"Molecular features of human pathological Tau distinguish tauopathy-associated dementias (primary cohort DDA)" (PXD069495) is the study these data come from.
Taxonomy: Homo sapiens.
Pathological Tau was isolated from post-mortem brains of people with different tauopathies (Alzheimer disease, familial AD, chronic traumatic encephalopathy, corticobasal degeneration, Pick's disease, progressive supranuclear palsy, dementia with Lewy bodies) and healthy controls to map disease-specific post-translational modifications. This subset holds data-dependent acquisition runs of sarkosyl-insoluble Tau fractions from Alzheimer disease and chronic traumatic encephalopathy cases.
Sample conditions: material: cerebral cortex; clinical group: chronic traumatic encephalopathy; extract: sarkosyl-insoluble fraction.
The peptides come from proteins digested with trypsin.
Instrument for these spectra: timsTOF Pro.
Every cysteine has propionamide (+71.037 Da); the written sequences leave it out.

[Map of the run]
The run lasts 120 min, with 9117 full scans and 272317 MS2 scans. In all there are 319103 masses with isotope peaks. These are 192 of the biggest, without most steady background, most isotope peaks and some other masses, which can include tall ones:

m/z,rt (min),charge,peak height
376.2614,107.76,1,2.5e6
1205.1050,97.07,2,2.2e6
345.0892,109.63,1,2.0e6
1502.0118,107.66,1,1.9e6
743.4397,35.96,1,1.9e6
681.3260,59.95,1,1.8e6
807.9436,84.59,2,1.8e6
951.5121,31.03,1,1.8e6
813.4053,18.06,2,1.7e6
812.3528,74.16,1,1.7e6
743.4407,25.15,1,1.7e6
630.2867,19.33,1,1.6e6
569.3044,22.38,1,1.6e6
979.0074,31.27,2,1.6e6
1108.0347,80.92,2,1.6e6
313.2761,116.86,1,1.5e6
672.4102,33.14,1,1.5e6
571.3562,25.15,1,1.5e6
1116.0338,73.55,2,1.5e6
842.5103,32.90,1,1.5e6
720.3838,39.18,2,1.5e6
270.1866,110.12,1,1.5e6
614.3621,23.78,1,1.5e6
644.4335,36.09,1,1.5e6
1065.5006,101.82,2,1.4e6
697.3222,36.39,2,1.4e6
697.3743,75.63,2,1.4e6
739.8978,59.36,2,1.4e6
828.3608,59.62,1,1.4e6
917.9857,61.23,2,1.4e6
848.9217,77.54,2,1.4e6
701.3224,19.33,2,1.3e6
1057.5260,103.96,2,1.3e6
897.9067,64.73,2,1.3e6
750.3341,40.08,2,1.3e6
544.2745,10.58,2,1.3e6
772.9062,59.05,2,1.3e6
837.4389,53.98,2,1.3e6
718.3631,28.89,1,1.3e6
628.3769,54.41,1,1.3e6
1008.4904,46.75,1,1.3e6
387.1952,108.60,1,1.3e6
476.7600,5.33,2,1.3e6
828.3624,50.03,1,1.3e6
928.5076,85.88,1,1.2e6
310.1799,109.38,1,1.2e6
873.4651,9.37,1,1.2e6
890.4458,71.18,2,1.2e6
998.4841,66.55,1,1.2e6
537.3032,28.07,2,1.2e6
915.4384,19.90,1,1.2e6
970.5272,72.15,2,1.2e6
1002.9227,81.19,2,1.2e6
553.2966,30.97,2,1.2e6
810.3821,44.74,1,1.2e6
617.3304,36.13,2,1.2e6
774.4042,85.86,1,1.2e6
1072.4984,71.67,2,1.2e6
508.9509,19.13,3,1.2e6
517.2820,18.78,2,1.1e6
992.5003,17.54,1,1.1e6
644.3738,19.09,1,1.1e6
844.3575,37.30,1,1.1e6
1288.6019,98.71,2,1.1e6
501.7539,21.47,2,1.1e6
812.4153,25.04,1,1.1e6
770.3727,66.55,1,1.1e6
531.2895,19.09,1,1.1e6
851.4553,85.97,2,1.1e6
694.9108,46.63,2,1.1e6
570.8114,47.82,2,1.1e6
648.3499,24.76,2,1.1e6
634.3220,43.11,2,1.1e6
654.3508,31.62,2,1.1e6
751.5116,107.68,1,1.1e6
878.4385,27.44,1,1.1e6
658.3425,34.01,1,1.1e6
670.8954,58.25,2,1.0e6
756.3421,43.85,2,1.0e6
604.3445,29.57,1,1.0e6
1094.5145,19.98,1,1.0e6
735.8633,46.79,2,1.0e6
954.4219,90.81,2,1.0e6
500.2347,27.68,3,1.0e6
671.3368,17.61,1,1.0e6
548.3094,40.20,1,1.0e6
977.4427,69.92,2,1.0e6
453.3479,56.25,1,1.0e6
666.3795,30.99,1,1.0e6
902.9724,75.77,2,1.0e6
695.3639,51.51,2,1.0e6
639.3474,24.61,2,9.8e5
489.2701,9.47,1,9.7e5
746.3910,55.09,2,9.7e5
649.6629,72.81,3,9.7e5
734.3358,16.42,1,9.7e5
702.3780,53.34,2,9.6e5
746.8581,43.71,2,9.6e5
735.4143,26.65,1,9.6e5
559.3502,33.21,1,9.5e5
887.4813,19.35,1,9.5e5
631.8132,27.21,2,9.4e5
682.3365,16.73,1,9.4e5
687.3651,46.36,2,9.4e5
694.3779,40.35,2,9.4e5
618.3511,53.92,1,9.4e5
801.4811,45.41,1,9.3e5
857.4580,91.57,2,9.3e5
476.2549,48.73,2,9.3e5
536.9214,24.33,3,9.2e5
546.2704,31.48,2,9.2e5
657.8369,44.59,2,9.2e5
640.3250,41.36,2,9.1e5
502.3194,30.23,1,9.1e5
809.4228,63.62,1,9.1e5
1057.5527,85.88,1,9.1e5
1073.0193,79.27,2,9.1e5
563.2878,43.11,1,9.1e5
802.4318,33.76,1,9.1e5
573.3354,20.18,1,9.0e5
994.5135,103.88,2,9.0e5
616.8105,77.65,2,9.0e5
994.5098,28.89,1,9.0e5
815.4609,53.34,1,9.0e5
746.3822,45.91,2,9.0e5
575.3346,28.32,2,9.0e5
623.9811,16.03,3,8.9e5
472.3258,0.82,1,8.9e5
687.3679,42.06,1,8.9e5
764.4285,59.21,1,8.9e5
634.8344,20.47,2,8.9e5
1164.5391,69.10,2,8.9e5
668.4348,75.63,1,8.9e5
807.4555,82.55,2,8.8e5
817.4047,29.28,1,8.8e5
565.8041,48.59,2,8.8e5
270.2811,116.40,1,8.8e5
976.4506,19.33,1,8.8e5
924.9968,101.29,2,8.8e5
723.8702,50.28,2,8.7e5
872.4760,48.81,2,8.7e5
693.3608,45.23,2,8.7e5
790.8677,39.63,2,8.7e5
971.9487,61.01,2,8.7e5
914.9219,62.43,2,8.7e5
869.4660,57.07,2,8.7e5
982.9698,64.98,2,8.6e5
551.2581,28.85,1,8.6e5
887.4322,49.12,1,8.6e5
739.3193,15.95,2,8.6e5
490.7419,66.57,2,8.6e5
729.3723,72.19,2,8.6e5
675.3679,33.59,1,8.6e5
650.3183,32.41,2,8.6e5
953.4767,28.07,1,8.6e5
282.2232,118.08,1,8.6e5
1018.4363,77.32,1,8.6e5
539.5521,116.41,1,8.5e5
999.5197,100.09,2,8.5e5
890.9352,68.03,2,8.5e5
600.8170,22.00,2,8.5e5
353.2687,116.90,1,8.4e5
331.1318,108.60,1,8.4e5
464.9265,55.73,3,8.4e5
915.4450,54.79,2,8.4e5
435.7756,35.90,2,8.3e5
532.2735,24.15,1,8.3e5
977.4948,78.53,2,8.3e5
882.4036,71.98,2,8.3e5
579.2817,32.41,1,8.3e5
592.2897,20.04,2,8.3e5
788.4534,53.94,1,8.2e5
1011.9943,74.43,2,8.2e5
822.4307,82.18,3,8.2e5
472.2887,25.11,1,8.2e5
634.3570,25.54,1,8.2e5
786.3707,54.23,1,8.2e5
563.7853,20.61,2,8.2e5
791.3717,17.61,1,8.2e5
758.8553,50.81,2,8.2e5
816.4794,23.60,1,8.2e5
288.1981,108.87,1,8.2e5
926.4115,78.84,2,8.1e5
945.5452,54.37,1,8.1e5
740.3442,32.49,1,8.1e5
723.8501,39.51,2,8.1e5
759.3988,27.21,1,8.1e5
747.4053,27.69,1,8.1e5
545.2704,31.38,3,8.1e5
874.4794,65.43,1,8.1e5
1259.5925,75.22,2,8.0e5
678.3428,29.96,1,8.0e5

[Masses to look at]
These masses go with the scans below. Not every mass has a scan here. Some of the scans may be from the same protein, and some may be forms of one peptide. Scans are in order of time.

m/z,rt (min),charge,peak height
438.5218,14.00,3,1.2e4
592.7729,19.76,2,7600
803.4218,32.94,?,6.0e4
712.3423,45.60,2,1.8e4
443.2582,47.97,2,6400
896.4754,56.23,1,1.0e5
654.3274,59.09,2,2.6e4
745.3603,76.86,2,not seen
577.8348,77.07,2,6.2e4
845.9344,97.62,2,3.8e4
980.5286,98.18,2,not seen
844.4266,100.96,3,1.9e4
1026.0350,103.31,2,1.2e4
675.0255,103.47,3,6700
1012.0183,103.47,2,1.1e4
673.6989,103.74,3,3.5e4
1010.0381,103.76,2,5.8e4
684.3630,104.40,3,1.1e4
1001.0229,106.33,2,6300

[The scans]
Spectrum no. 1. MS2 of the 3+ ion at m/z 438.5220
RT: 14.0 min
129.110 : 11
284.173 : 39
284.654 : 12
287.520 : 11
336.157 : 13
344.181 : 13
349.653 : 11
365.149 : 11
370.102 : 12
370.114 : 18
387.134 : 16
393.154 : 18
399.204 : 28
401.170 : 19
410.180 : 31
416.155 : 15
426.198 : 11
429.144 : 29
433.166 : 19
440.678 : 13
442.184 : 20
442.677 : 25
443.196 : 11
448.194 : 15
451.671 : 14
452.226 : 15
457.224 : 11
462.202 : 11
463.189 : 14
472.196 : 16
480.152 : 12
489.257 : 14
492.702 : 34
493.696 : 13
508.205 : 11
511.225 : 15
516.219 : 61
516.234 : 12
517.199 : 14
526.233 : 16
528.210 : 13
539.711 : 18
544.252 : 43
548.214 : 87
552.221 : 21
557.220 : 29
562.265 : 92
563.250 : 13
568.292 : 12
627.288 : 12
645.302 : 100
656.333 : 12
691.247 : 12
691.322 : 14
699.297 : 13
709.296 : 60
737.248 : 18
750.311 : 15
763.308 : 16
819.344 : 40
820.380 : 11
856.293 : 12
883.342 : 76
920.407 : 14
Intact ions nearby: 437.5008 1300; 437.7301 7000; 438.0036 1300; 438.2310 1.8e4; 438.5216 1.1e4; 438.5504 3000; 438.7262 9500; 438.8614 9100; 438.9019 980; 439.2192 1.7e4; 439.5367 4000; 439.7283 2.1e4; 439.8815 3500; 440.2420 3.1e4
Matches: {"SLETCM[Oxidation]YDHK": 0.99}
Annotated peaks:
284.173,y2
344.181,internal-LET
399.204,y3
410.180,y6-CH4SO++
416.155,internal-YDH
433.166,y6-H2O++
442.184,y6++
492.702,y7++
544.252,y4-H2O
548.214,y8-H2O++
557.220,y8++
562.265,y4
645.302,y5-CH4SO
709.296,y5
819.344,y6-CH4SO
883.342,y6

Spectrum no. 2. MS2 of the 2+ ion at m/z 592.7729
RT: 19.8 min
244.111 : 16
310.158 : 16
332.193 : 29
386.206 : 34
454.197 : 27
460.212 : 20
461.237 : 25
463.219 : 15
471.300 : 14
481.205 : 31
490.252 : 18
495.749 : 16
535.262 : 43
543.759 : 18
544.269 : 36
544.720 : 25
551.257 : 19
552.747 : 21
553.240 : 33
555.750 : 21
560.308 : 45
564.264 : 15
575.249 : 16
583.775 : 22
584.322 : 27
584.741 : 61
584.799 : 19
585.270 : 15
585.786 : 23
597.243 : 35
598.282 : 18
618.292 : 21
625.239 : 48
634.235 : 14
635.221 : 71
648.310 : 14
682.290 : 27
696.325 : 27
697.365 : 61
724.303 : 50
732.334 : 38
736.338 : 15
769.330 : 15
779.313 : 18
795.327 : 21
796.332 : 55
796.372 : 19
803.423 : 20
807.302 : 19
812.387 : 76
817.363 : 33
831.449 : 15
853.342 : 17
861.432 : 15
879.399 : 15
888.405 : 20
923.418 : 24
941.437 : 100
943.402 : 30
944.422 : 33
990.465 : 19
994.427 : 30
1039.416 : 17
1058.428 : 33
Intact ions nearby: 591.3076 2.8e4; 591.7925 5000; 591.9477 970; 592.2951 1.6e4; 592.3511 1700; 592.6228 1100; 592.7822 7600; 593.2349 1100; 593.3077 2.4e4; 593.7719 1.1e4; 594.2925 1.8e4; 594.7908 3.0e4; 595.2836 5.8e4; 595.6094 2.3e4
Matches: {"GWEN[Deamidated]HVEGQK": 0.99}
Annotated peaks:
244.111,b2
332.193,y3
461.237,y4
481.205,internal-EN[Deamidated]HV
555.750,y9-NH3++
560.308,y5
564.264,y9++
583.775,prec-H2O++
597.243,a5
625.239,b5
697.365,y6
724.303,b6
812.387,y7
853.342,b7
923.418,y8-H2O
941.437,y8

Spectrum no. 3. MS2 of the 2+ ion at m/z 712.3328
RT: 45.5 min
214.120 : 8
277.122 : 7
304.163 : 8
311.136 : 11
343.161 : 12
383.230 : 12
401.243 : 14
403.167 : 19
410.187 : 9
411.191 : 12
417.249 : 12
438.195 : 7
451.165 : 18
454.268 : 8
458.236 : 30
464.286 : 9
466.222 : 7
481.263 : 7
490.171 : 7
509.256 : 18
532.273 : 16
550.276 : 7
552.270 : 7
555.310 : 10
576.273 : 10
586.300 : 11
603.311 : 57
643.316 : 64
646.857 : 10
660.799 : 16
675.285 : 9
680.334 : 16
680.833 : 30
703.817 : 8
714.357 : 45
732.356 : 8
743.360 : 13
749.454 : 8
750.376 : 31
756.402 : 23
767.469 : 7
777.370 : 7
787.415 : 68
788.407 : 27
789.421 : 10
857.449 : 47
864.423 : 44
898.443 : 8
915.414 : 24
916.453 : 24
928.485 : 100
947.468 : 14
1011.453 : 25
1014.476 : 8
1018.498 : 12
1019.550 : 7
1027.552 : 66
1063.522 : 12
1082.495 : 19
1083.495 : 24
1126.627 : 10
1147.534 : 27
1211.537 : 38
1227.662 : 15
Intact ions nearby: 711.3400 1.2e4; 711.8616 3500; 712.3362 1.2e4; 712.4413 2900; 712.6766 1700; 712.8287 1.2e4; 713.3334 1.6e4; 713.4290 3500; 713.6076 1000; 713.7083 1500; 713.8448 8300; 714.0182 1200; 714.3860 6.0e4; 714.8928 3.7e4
Matches: {"[Formyl]-LMHVAYEEFEK": 0.25}
Annotated peaks:
410.187,b3
481.263,a4
509.256,b4
552.270,y4
576.273,y9++
703.817,prec-NH3++
743.360,b6
915.414,y7
1014.476,y8

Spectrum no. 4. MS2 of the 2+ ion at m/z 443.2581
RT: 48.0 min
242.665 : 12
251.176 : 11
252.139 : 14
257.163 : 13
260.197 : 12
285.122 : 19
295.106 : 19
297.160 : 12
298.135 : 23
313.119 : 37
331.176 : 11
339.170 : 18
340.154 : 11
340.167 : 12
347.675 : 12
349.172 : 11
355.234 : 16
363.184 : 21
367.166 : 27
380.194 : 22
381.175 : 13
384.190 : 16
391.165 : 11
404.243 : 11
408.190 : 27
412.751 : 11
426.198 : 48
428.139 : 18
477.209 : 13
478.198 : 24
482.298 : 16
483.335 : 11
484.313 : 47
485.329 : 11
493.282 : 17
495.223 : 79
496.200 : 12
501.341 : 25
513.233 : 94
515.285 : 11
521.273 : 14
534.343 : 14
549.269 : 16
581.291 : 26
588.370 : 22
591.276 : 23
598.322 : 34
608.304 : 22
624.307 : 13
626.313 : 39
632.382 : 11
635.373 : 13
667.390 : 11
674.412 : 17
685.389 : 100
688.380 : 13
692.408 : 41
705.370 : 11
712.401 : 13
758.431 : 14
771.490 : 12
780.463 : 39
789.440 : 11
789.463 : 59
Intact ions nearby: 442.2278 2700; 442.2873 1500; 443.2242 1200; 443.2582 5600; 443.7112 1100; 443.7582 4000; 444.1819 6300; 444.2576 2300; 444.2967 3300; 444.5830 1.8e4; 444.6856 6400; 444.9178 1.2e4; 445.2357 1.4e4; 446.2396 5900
Matches: {"DLS[Dehydrated]SQLLK": 0.45, "D[Dehydrated]LSSQLLK": 0.40}
Annotated peaks (top candidate):
251.176,y4++
260.197,y2
285.122,internal-S[Dehydrated]SQ
298.135,b3
355.234,internal-QLL
367.166,b4-H2O
484.313,y4-NH3
495.223,b5-H2O
496.200,b5-NH3
501.341,y4
513.233,b5
588.370,y5
598.322,a6
608.304,b6-H2O
626.313,b6

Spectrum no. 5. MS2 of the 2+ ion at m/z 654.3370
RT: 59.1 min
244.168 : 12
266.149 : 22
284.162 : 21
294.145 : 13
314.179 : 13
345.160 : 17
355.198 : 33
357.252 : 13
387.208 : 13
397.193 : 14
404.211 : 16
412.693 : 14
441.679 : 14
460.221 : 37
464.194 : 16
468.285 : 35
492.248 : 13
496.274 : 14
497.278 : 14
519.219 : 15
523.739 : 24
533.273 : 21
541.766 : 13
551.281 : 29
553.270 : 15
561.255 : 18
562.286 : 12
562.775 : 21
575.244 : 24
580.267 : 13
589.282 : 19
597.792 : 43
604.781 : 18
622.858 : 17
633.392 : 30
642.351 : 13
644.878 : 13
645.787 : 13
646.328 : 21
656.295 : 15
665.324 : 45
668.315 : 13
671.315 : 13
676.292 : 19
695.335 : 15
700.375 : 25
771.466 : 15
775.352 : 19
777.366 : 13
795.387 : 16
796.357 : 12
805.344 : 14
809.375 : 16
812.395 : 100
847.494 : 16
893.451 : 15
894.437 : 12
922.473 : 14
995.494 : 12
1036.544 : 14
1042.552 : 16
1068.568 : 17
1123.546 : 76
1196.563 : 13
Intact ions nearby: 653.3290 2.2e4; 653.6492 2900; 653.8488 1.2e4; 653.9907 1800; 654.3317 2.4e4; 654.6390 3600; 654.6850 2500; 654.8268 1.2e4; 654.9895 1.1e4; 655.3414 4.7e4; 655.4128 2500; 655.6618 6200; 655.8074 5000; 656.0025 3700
Matches: {"LAE[Dehydrated]TVFNFQEK": 0.60, "LAET[Dehydrated]VFNFQEK": 0.20}
Annotated peaks (top candidate):
404.211,y3
496.274,b5
519.219,internal-NFQE
533.273,y4-H2O
551.281,y4
553.270,y9-H2O++
589.282,y10-NH3++
597.792,y10++
665.324,y5
812.395,y6
893.451,y7-H2O
894.437,y7-NH3
995.494,y8-NH3
1123.546,y9

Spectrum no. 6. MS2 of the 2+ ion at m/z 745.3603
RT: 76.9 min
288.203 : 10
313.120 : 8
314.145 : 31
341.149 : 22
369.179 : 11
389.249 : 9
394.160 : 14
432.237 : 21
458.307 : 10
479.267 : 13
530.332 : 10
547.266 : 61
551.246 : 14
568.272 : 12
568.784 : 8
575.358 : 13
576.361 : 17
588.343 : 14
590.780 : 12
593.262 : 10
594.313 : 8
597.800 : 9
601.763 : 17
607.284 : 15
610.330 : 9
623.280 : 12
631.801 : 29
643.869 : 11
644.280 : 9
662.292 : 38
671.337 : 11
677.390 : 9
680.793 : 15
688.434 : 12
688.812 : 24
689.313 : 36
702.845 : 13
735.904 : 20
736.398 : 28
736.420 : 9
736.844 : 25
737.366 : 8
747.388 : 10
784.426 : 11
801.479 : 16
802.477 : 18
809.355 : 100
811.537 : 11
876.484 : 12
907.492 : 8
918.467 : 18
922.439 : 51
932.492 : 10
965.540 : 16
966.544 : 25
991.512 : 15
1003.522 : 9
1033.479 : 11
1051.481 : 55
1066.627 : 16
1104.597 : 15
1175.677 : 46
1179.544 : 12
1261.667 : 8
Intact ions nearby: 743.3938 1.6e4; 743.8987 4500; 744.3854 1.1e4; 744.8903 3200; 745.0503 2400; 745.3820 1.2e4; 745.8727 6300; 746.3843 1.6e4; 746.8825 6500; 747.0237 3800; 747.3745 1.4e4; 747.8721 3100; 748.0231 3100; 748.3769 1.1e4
Matches: {"LNT[Dehydrated]QEIFDDWAR": 0.90}
Annotated peaks:
432.237,y3
547.266,y4
551.246,b5-NH3
568.272,b5
623.280,y10-NH3++
631.801,y10++
644.280,y5-H2O
662.292,y5
688.812,y11++
689.313,y11++ 13C
736.844,prec-NH3++
809.355,y6
922.439,y7
1033.479,y8-H2O
1051.481,y8
1179.544,y9

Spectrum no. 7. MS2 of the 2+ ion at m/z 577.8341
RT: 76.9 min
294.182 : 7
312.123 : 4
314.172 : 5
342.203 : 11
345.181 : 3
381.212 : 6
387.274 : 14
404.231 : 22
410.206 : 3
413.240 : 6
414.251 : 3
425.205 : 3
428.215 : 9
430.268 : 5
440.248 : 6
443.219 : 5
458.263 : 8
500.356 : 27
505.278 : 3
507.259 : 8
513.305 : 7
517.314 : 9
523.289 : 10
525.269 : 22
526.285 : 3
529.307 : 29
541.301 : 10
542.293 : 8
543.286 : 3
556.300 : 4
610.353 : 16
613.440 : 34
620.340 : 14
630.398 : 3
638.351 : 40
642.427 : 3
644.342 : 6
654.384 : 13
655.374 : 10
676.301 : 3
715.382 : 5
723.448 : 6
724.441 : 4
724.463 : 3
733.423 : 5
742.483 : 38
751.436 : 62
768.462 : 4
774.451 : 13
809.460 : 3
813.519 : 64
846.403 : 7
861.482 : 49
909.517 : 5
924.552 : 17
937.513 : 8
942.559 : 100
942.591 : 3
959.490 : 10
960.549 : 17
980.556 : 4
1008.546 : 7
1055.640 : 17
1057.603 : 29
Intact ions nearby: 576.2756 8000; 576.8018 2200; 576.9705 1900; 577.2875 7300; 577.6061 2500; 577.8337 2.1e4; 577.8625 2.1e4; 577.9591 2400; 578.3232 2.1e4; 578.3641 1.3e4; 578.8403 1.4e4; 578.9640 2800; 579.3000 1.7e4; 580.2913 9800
Matches: {"PPVSGSIIWAK": 0.99}
Annotated peaks:
294.182,b3
381.212,b4
404.231,y3
428.215,internal-PVSGS
507.259,b6-H2O
517.314,y4
525.269,b6
529.307,y10++
541.301,internal-PVSGSI
610.353,a7
620.340,b7-H2O
630.398,y5
638.351,b7
733.423,b8-H2O
751.436,b8
774.451,y7
861.482,y8
909.517,a9
937.513,b9
960.549,y9
980.556,a10
1008.546,b10
1057.603,y10

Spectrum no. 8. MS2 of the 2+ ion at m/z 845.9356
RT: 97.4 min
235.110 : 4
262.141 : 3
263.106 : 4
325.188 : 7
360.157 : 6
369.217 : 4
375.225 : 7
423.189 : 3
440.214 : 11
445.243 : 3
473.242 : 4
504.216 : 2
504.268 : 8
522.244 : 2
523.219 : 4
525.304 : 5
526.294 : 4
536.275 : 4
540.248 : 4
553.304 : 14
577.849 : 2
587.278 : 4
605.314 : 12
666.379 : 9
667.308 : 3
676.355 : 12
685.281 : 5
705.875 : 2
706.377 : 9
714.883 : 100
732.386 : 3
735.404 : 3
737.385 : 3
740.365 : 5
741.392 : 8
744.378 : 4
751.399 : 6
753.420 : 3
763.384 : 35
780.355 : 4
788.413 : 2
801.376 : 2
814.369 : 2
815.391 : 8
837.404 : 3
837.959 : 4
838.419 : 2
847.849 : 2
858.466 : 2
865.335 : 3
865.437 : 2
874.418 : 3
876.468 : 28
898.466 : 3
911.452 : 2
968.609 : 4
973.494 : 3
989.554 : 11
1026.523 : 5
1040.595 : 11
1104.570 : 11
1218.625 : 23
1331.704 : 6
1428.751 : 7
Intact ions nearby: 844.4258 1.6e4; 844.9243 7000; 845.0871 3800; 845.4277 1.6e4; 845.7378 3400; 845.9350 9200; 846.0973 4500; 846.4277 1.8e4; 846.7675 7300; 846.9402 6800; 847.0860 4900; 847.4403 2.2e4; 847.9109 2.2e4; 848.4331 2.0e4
Matches: {"DFPLNDLLSATELDK": 0.99}
Annotated peaks:
235.110,a2
262.141,y2
263.106,b2
325.188,internal-PLN
360.157,b3
375.225,y3
440.214,internal-PLND
445.243,a4
473.242,b4
504.268,y4
587.278,b5
605.314,y5
666.379,internal-PLNDLL
676.355,y6
685.281,b6-NH3
705.875,y13-H2O++
706.377,y13-NH3++
714.883,y13++
763.384,y7
788.413,y14++
815.391,b7
837.404,prec-NH3++
858.466,y8-H2O
876.468,y8
911.452,b8-NH3
989.554,y9
1104.570,y10
1218.625,y11
1331.704,y12
1428.751,y13

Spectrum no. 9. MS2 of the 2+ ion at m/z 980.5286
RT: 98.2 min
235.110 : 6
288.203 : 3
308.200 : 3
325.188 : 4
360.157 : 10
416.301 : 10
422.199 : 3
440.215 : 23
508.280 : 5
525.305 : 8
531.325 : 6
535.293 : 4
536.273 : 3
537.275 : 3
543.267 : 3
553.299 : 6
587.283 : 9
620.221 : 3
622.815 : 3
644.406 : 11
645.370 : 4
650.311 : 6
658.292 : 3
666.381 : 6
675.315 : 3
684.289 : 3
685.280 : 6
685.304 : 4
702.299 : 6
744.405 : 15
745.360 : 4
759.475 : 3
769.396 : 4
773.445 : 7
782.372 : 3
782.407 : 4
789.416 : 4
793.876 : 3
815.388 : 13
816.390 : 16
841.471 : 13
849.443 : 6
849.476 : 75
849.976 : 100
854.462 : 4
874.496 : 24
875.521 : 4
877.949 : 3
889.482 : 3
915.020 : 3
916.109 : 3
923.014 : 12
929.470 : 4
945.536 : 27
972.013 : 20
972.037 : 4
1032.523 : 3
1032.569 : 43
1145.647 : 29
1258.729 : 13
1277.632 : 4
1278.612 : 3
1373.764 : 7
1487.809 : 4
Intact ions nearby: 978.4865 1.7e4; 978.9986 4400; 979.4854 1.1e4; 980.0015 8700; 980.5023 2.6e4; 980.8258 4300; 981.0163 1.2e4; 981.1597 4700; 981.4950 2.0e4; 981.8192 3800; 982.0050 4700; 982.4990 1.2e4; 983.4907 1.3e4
Against scan 8, the neutral mass is about 269.19 Da heavier. Shared peaks include scan 8's b3, b5 and b7. Shifted by that mass: that scan's y2 to 531.325 (y4 here), y3 to 644.406 (y5 here), y4 to 773.445 (y6 here), y5 to 874.496 (y7 here), y6 to 945.536 (y8 here).
Matches: {"DFPLNDLLSATELDKIR": 0.99}
Annotated peaks:
235.110,a2
288.203,y2
325.188,internal-PLN
360.157,b3
416.301,y3
440.215,internal-PLND
508.280,y9-NH3++
531.325,y4
553.299,internal-PLNDL
587.283,b5
644.406,y5
666.381,internal-PLNDLL
684.289,b6-H2O
685.280,b6-NH3
702.299,b6
744.405,y13++
773.445,y6
815.388,b7
849.476,y15++
849.976,y15++ 13C
874.496,y7
923.014,y16++
945.536,y8
972.013,prec-NH3++
1032.569,y9
1145.647,y10
1258.729,y11
1373.764,y12
1487.809,y13

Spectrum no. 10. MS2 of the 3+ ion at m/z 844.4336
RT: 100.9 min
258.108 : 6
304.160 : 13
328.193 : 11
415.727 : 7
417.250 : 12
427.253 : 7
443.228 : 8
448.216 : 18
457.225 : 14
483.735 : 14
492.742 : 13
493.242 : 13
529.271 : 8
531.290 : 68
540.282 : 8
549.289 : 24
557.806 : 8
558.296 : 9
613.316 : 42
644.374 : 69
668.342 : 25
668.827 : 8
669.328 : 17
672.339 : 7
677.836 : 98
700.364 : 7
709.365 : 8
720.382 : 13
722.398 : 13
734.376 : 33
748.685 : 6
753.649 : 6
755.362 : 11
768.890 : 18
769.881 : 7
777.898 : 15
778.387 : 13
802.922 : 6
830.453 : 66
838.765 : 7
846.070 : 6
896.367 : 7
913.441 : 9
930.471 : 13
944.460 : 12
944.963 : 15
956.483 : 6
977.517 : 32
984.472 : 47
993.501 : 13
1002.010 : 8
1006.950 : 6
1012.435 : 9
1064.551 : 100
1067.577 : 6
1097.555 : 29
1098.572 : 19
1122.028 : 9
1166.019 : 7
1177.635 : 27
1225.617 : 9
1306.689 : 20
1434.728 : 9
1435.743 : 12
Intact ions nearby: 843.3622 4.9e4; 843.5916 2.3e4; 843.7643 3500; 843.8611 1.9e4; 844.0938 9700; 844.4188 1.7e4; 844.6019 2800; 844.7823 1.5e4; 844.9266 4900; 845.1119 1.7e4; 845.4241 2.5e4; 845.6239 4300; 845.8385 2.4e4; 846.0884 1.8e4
Matches: {"LDRDPASGTALQEISFWLNLER": 0.99}
Annotated peaks:
258.108,internal-QE
304.160,y2
415.727,y6++
417.250,y3
448.216,b9-H2O++
457.225,b9++
483.735,b10-H2O++
492.742,b10++
493.242,b10++ 13C
531.290,y4
540.282,b11-H2O++
549.289,b11++
613.316,b12++
644.374,y5
668.342,b6
668.827,b13-H2O++
669.328,b13-NH3++
677.836,b13++
709.365,y11-NH3++
734.376,b14++
755.362,b7
768.890,b15-H2O++
777.898,b15++
830.453,y6
838.765,prec-NH3+++
913.441,b9
944.460,b17++
944.963,b17++ 13C
956.483,a10
977.517,y7
984.472,b10
1064.551,y8
1097.555,b11
1177.635,y9
1225.617,b12
1306.689,y10
1434.728,y11
1435.743,y11 13C

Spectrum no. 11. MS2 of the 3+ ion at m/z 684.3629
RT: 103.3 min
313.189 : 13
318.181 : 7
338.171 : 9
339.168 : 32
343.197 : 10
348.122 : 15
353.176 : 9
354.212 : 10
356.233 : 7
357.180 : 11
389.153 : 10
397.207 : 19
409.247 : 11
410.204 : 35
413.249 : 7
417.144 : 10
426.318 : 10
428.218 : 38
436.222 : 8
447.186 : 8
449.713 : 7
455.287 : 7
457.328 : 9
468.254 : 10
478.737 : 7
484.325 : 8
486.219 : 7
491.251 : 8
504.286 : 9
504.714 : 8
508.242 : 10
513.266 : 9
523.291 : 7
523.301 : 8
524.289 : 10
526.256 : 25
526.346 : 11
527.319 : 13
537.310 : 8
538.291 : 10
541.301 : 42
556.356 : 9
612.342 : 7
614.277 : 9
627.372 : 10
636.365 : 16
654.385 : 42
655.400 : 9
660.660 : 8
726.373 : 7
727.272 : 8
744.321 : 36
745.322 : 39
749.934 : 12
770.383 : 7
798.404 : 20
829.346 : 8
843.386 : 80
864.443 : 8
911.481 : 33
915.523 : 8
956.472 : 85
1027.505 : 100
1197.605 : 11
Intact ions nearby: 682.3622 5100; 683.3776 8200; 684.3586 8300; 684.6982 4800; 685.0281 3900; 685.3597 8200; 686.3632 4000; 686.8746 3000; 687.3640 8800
Matches: {"EVQALIAEGIALVW[Dioxidation]ESYK": 0.90}
Annotated peaks:
313.189,internal-QAL
339.168,b3-H2O
348.122,internal-W[Dioxidation]E
357.180,b3
397.207,y3
410.204,b4-H2O
428.218,b4
447.186,internal-VW[Dioxidation]E
478.737,y7++
508.242,y4-H2O
523.291,b5-H2O
526.256,y4
541.301,b5
636.365,b6-H2O
654.385,b6
744.321,y5
843.386,y6
911.481,b9
956.472,y7
1027.505,y8
1197.605,y10

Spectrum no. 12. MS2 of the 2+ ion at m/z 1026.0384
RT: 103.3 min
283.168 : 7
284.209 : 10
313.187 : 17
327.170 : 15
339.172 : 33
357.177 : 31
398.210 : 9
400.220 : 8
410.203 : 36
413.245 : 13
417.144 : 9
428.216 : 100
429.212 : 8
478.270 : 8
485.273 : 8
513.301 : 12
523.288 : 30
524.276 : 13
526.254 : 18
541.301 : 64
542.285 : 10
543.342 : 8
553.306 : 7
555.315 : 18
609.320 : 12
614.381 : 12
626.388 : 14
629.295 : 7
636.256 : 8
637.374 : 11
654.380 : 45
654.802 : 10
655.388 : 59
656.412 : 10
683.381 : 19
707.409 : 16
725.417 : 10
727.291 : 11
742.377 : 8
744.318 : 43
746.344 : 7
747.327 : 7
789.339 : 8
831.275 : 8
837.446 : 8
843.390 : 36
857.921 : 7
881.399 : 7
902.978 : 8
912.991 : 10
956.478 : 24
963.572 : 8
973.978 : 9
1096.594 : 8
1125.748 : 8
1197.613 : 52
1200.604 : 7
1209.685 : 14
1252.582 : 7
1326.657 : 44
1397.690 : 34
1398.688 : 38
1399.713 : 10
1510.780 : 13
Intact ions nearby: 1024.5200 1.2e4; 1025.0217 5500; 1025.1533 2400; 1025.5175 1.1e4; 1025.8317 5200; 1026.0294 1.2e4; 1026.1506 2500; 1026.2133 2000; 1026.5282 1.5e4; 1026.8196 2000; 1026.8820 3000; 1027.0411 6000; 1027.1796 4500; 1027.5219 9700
The same neutral mass as scan 11, in a different charge state and at about the same time. The peaks in common include that scan's b4, b5, b6, y4, y5, y6, y7 and y10.
Matches: {"EVQALIAEGIALVW[Dioxidation]ESYK": 0.90}
Annotated peaks:
313.187,internal-QAL
339.172,b3-H2O
357.177,b3
400.220,a4
410.203,b4-H2O
428.216,b4
513.301,a5
523.288,b5-H2O
524.276,b5-NH3
526.254,y4
541.301,b5
626.388,a6
654.380,b6
707.409,b7-H2O
725.417,b7
727.291,y5-NH3
744.318,y5
837.446,b8-NH3
843.390,y6
902.978,y16-H2O++
956.478,y7
1197.613,y10
1326.657,y11
1397.690,y12
1398.688,y12 13C
1510.780,y13

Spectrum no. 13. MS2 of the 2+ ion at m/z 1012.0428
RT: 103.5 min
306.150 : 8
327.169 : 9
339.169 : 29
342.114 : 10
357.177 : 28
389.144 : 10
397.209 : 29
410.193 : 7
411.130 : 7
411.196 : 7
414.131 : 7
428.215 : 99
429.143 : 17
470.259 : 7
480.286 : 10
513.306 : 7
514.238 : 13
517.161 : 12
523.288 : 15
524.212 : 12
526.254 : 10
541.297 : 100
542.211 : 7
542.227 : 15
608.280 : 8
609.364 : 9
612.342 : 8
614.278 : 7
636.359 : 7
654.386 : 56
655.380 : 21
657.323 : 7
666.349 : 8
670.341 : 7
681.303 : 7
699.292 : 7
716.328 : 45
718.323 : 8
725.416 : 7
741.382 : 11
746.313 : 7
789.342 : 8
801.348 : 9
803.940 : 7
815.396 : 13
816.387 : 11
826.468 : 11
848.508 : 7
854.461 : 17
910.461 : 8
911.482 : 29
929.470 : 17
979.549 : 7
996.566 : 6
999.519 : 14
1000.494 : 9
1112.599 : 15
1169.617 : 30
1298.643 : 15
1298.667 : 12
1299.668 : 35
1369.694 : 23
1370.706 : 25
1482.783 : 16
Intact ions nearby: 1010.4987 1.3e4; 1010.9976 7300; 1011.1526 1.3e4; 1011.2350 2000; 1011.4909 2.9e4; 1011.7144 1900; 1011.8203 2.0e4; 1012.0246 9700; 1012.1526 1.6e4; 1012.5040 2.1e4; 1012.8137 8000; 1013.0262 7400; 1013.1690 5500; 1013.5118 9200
Relative to scan 12, the neutral mass is about 27.99 Da lighter. Recurring here: scan 12's b3, b4, b5, b6, b7 and y4. Moved by the same mass: scan 12's y5 to 716.328, y6 to 815.396, y10 to 1169.617, y11 to 1298.667, y12 to 1369.694.
Matches: {"EVQALIAEGIALVW[Trp->Kynurenin]ESYK": 0.90}
Annotated peaks:
339.169,b3-H2O
357.177,b3
397.209,y3
428.215,b4
513.306,a5
523.288,b5-H2O
526.254,y4
541.297,b5
654.386,b6
699.292,y5-NH3
716.328,y5
725.416,b7
815.396,y6
826.468,a8
854.461,b8
910.461,y7-H2O
911.482,b9
999.519,y8
1112.599,y9
1169.617,y10
1298.667,y11
1369.694,y12
1370.706,y12 13C
1482.783,y13

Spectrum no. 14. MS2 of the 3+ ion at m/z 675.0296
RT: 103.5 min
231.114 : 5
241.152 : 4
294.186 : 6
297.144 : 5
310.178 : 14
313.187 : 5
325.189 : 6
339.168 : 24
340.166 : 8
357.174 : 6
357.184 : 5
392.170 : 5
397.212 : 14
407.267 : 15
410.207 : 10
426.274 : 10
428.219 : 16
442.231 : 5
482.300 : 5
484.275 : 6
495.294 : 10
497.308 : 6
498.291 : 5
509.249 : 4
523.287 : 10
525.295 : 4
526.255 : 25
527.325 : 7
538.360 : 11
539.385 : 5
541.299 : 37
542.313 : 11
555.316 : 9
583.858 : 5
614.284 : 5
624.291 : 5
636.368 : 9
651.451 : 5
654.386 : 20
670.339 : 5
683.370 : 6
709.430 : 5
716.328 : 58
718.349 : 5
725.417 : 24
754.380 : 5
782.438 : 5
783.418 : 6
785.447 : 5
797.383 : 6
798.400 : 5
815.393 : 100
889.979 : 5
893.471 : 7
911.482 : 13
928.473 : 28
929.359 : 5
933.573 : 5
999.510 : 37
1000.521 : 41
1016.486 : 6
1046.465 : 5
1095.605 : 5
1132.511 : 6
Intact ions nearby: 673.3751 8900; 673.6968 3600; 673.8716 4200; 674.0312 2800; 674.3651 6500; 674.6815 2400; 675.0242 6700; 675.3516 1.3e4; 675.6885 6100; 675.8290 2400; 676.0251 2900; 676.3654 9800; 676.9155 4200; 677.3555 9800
The same neutral mass as scan 13, in a different charge state and at about the same time. Shared peaks include scan 13's b6, b7, b9, y3, y4, y5, y6 and y8.
Matches: {"EVQALIAEGIALVW[Trp->Kynurenin]ESYK": 0.90}
Annotated peaks:
310.178,y2
313.187,internal-QAL
339.168,b3-H2O
357.174,b3
397.212,y3
410.207,b4-H2O
426.274,internal-QALI
428.219,b4
523.287,b5-H2O
526.255,y4
541.299,b5
636.368,b6-H2O
654.386,b6
716.328,y5
725.417,b7
797.383,y6-H2O
815.393,y6
893.471,b9-H2O
911.482,b9
928.473,y7
999.510,y8
1000.521,y8 13C
1095.605,b11

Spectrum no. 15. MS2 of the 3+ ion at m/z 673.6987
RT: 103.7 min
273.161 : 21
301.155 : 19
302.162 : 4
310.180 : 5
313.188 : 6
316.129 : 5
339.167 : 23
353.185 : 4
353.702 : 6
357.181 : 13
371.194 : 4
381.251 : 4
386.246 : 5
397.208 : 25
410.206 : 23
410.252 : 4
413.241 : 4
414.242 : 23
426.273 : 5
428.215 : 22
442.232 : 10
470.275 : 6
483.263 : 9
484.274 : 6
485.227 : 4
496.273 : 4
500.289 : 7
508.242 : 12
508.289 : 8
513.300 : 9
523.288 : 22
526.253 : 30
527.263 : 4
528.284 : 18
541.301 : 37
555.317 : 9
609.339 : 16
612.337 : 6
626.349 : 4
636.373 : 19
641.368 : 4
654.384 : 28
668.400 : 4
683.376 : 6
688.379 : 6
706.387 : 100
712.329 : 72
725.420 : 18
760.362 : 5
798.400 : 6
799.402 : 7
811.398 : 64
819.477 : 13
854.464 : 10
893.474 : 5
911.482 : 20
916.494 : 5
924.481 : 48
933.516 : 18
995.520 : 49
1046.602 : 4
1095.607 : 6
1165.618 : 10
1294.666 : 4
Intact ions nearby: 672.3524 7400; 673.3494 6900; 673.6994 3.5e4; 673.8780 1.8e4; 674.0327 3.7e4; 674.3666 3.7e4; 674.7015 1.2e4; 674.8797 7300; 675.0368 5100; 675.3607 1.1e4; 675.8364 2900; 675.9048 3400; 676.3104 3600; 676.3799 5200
Relative to scan 14, the neutral mass is about 3.99 Da lighter. Recurring here: that scan's b5, b6, b7, b9, b11, y2, y3 and y4. Shifted by that mass: that scan's y5 to 712.329, y6 to 811.398, y7 to 924.481, y8 to 995.520.
Matches: {"EVQALIAEGIALVWESYK": 0.99}
Annotated peaks:
310.180,y2
313.188,internal-QAL
316.129,internal-WE
339.167,b3-H2O
357.181,b3
371.194,internal-IAEG
397.208,y3
410.206,b4-H2O
426.273,internal-QALI
428.215,b4
470.275,internal-ALVW
508.242,y4-H2O
513.300,a5
523.288,b5-H2O
526.253,y4
528.284,internal-LVWE
541.301,b5
636.373,b6-H2O
654.384,b6
712.329,y5
725.420,b7
811.398,y6
854.464,b8
893.474,b9-H2O
911.482,b9
924.481,y7
995.520,y8
1095.607,b11
1165.618,y10
1294.666,y11

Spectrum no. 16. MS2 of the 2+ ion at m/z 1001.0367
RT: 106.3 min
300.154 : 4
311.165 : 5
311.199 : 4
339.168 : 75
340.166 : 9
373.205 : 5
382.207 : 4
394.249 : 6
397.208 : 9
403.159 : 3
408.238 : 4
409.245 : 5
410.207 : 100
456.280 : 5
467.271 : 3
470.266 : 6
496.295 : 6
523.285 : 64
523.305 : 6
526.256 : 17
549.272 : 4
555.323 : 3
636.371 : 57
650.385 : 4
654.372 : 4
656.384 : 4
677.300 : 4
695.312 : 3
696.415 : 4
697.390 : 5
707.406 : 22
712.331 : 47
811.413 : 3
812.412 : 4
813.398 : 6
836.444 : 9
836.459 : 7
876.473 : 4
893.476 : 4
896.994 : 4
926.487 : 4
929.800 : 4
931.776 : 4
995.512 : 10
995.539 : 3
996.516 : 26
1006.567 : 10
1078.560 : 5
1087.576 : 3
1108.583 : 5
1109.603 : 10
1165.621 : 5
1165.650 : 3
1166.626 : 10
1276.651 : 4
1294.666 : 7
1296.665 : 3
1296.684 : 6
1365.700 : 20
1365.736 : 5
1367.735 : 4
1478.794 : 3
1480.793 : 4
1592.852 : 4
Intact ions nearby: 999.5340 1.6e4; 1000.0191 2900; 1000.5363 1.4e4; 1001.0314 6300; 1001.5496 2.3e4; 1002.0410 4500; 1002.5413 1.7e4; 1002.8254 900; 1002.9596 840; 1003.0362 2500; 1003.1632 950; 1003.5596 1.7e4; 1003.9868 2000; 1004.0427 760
Relative to scan 15, the neutral mass is about 18.02 Da lighter. Shared peaks include scan 15's y3, y4, y5, y6, y8, y10 and y11. Moved by the same mass: scan 15's b3 to 339.168, b4 to 410.207, b5 to 523.285, b6 to 636.371, b7 to 707.406.
Matches: {"[Glu->pyro-Glu]-EVQALIAEGIALVWESYK": 0.75}
Annotated peaks:
300.154,internal-EGI
311.165,a3
339.168,b3
382.207,a4
397.208,y3
403.159,internal-WES
410.207,b4
523.285,b5
526.256,y4
636.371,b6
695.312,y5-NH3
707.406,b7
712.331,y5
811.413,y6
836.444,b8
893.476,b9
995.512,y8
1006.567,b10
1108.583,y9
1165.621,y10
1276.651,y11-H2O
1294.666,y11
1365.700,y12
1478.794,y13

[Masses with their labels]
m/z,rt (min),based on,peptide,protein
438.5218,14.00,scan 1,SLETCM[Oxidation]YDHK,DYNC1H1
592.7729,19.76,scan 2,GWEN[Deamidated]HVEGQK,DYNC1H1
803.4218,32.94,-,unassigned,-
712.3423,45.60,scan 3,[Formyl]-LMHVAYEEFEK (only a guess),"DYNC1H1, if the peptide is right"
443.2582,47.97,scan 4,DLS[Dehydrated]SQLLK (site uncertain),DYNC1H1
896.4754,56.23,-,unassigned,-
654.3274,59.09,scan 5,LAE[Dehydrated]TVFNFQEK (uncertain),"DYNC1H1, if the peptide is right"
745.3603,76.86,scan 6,LNT[Dehydrated]QEIFDDWAR,DYNC1H1
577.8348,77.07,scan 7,PPVSGSIIWAK,DYNC1H1
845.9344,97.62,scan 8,DFPLNDLLSATELDK,DYNC1H1
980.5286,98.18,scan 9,DFPLNDLLSATELDKIR,DYNC1H1
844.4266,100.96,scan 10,LDRDPASGTALQEISFWLNLER,DYNC1H1
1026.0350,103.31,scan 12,EVQALIAEGIALVW[Dioxidation]ESYK,DYNC1H1
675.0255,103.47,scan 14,EVQALIAEGIALVW[Trp->Kynurenin]ESYK,DYNC1H1
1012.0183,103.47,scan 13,EVQALIAEGIALVW[Trp->Kynurenin]ESYK,DYNC1H1
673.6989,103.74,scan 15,EVQALIAEGIALVWESYK,DYNC1H1
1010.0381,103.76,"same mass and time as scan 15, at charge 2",EVQALIAEGIALVWESYK,DYNC1H1
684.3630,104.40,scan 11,EVQALIAEGIALVW[Dioxidation]ESYK,DYNC1H1
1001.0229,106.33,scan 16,[Glu->pyro-Glu]-EVQALIAEGIALVWESYK (uncertain),"DYNC1H1, if the peptide is right"

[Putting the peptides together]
- Scans 1, 2, 4, 6, 7, 8, 9, 10, 11, 12, 13, 14 and 15: 9 peptides of Cytoplasmic dynein 1 heavy chain 1 (DYNC1H1, Q14204). These scans cover residues 262-283, 338-354, 387-394, 642-652, 672-681, 693-704, 811-828 and 863-872 of its 4646 residues. Scans 3, 5 and 16 may belong here too.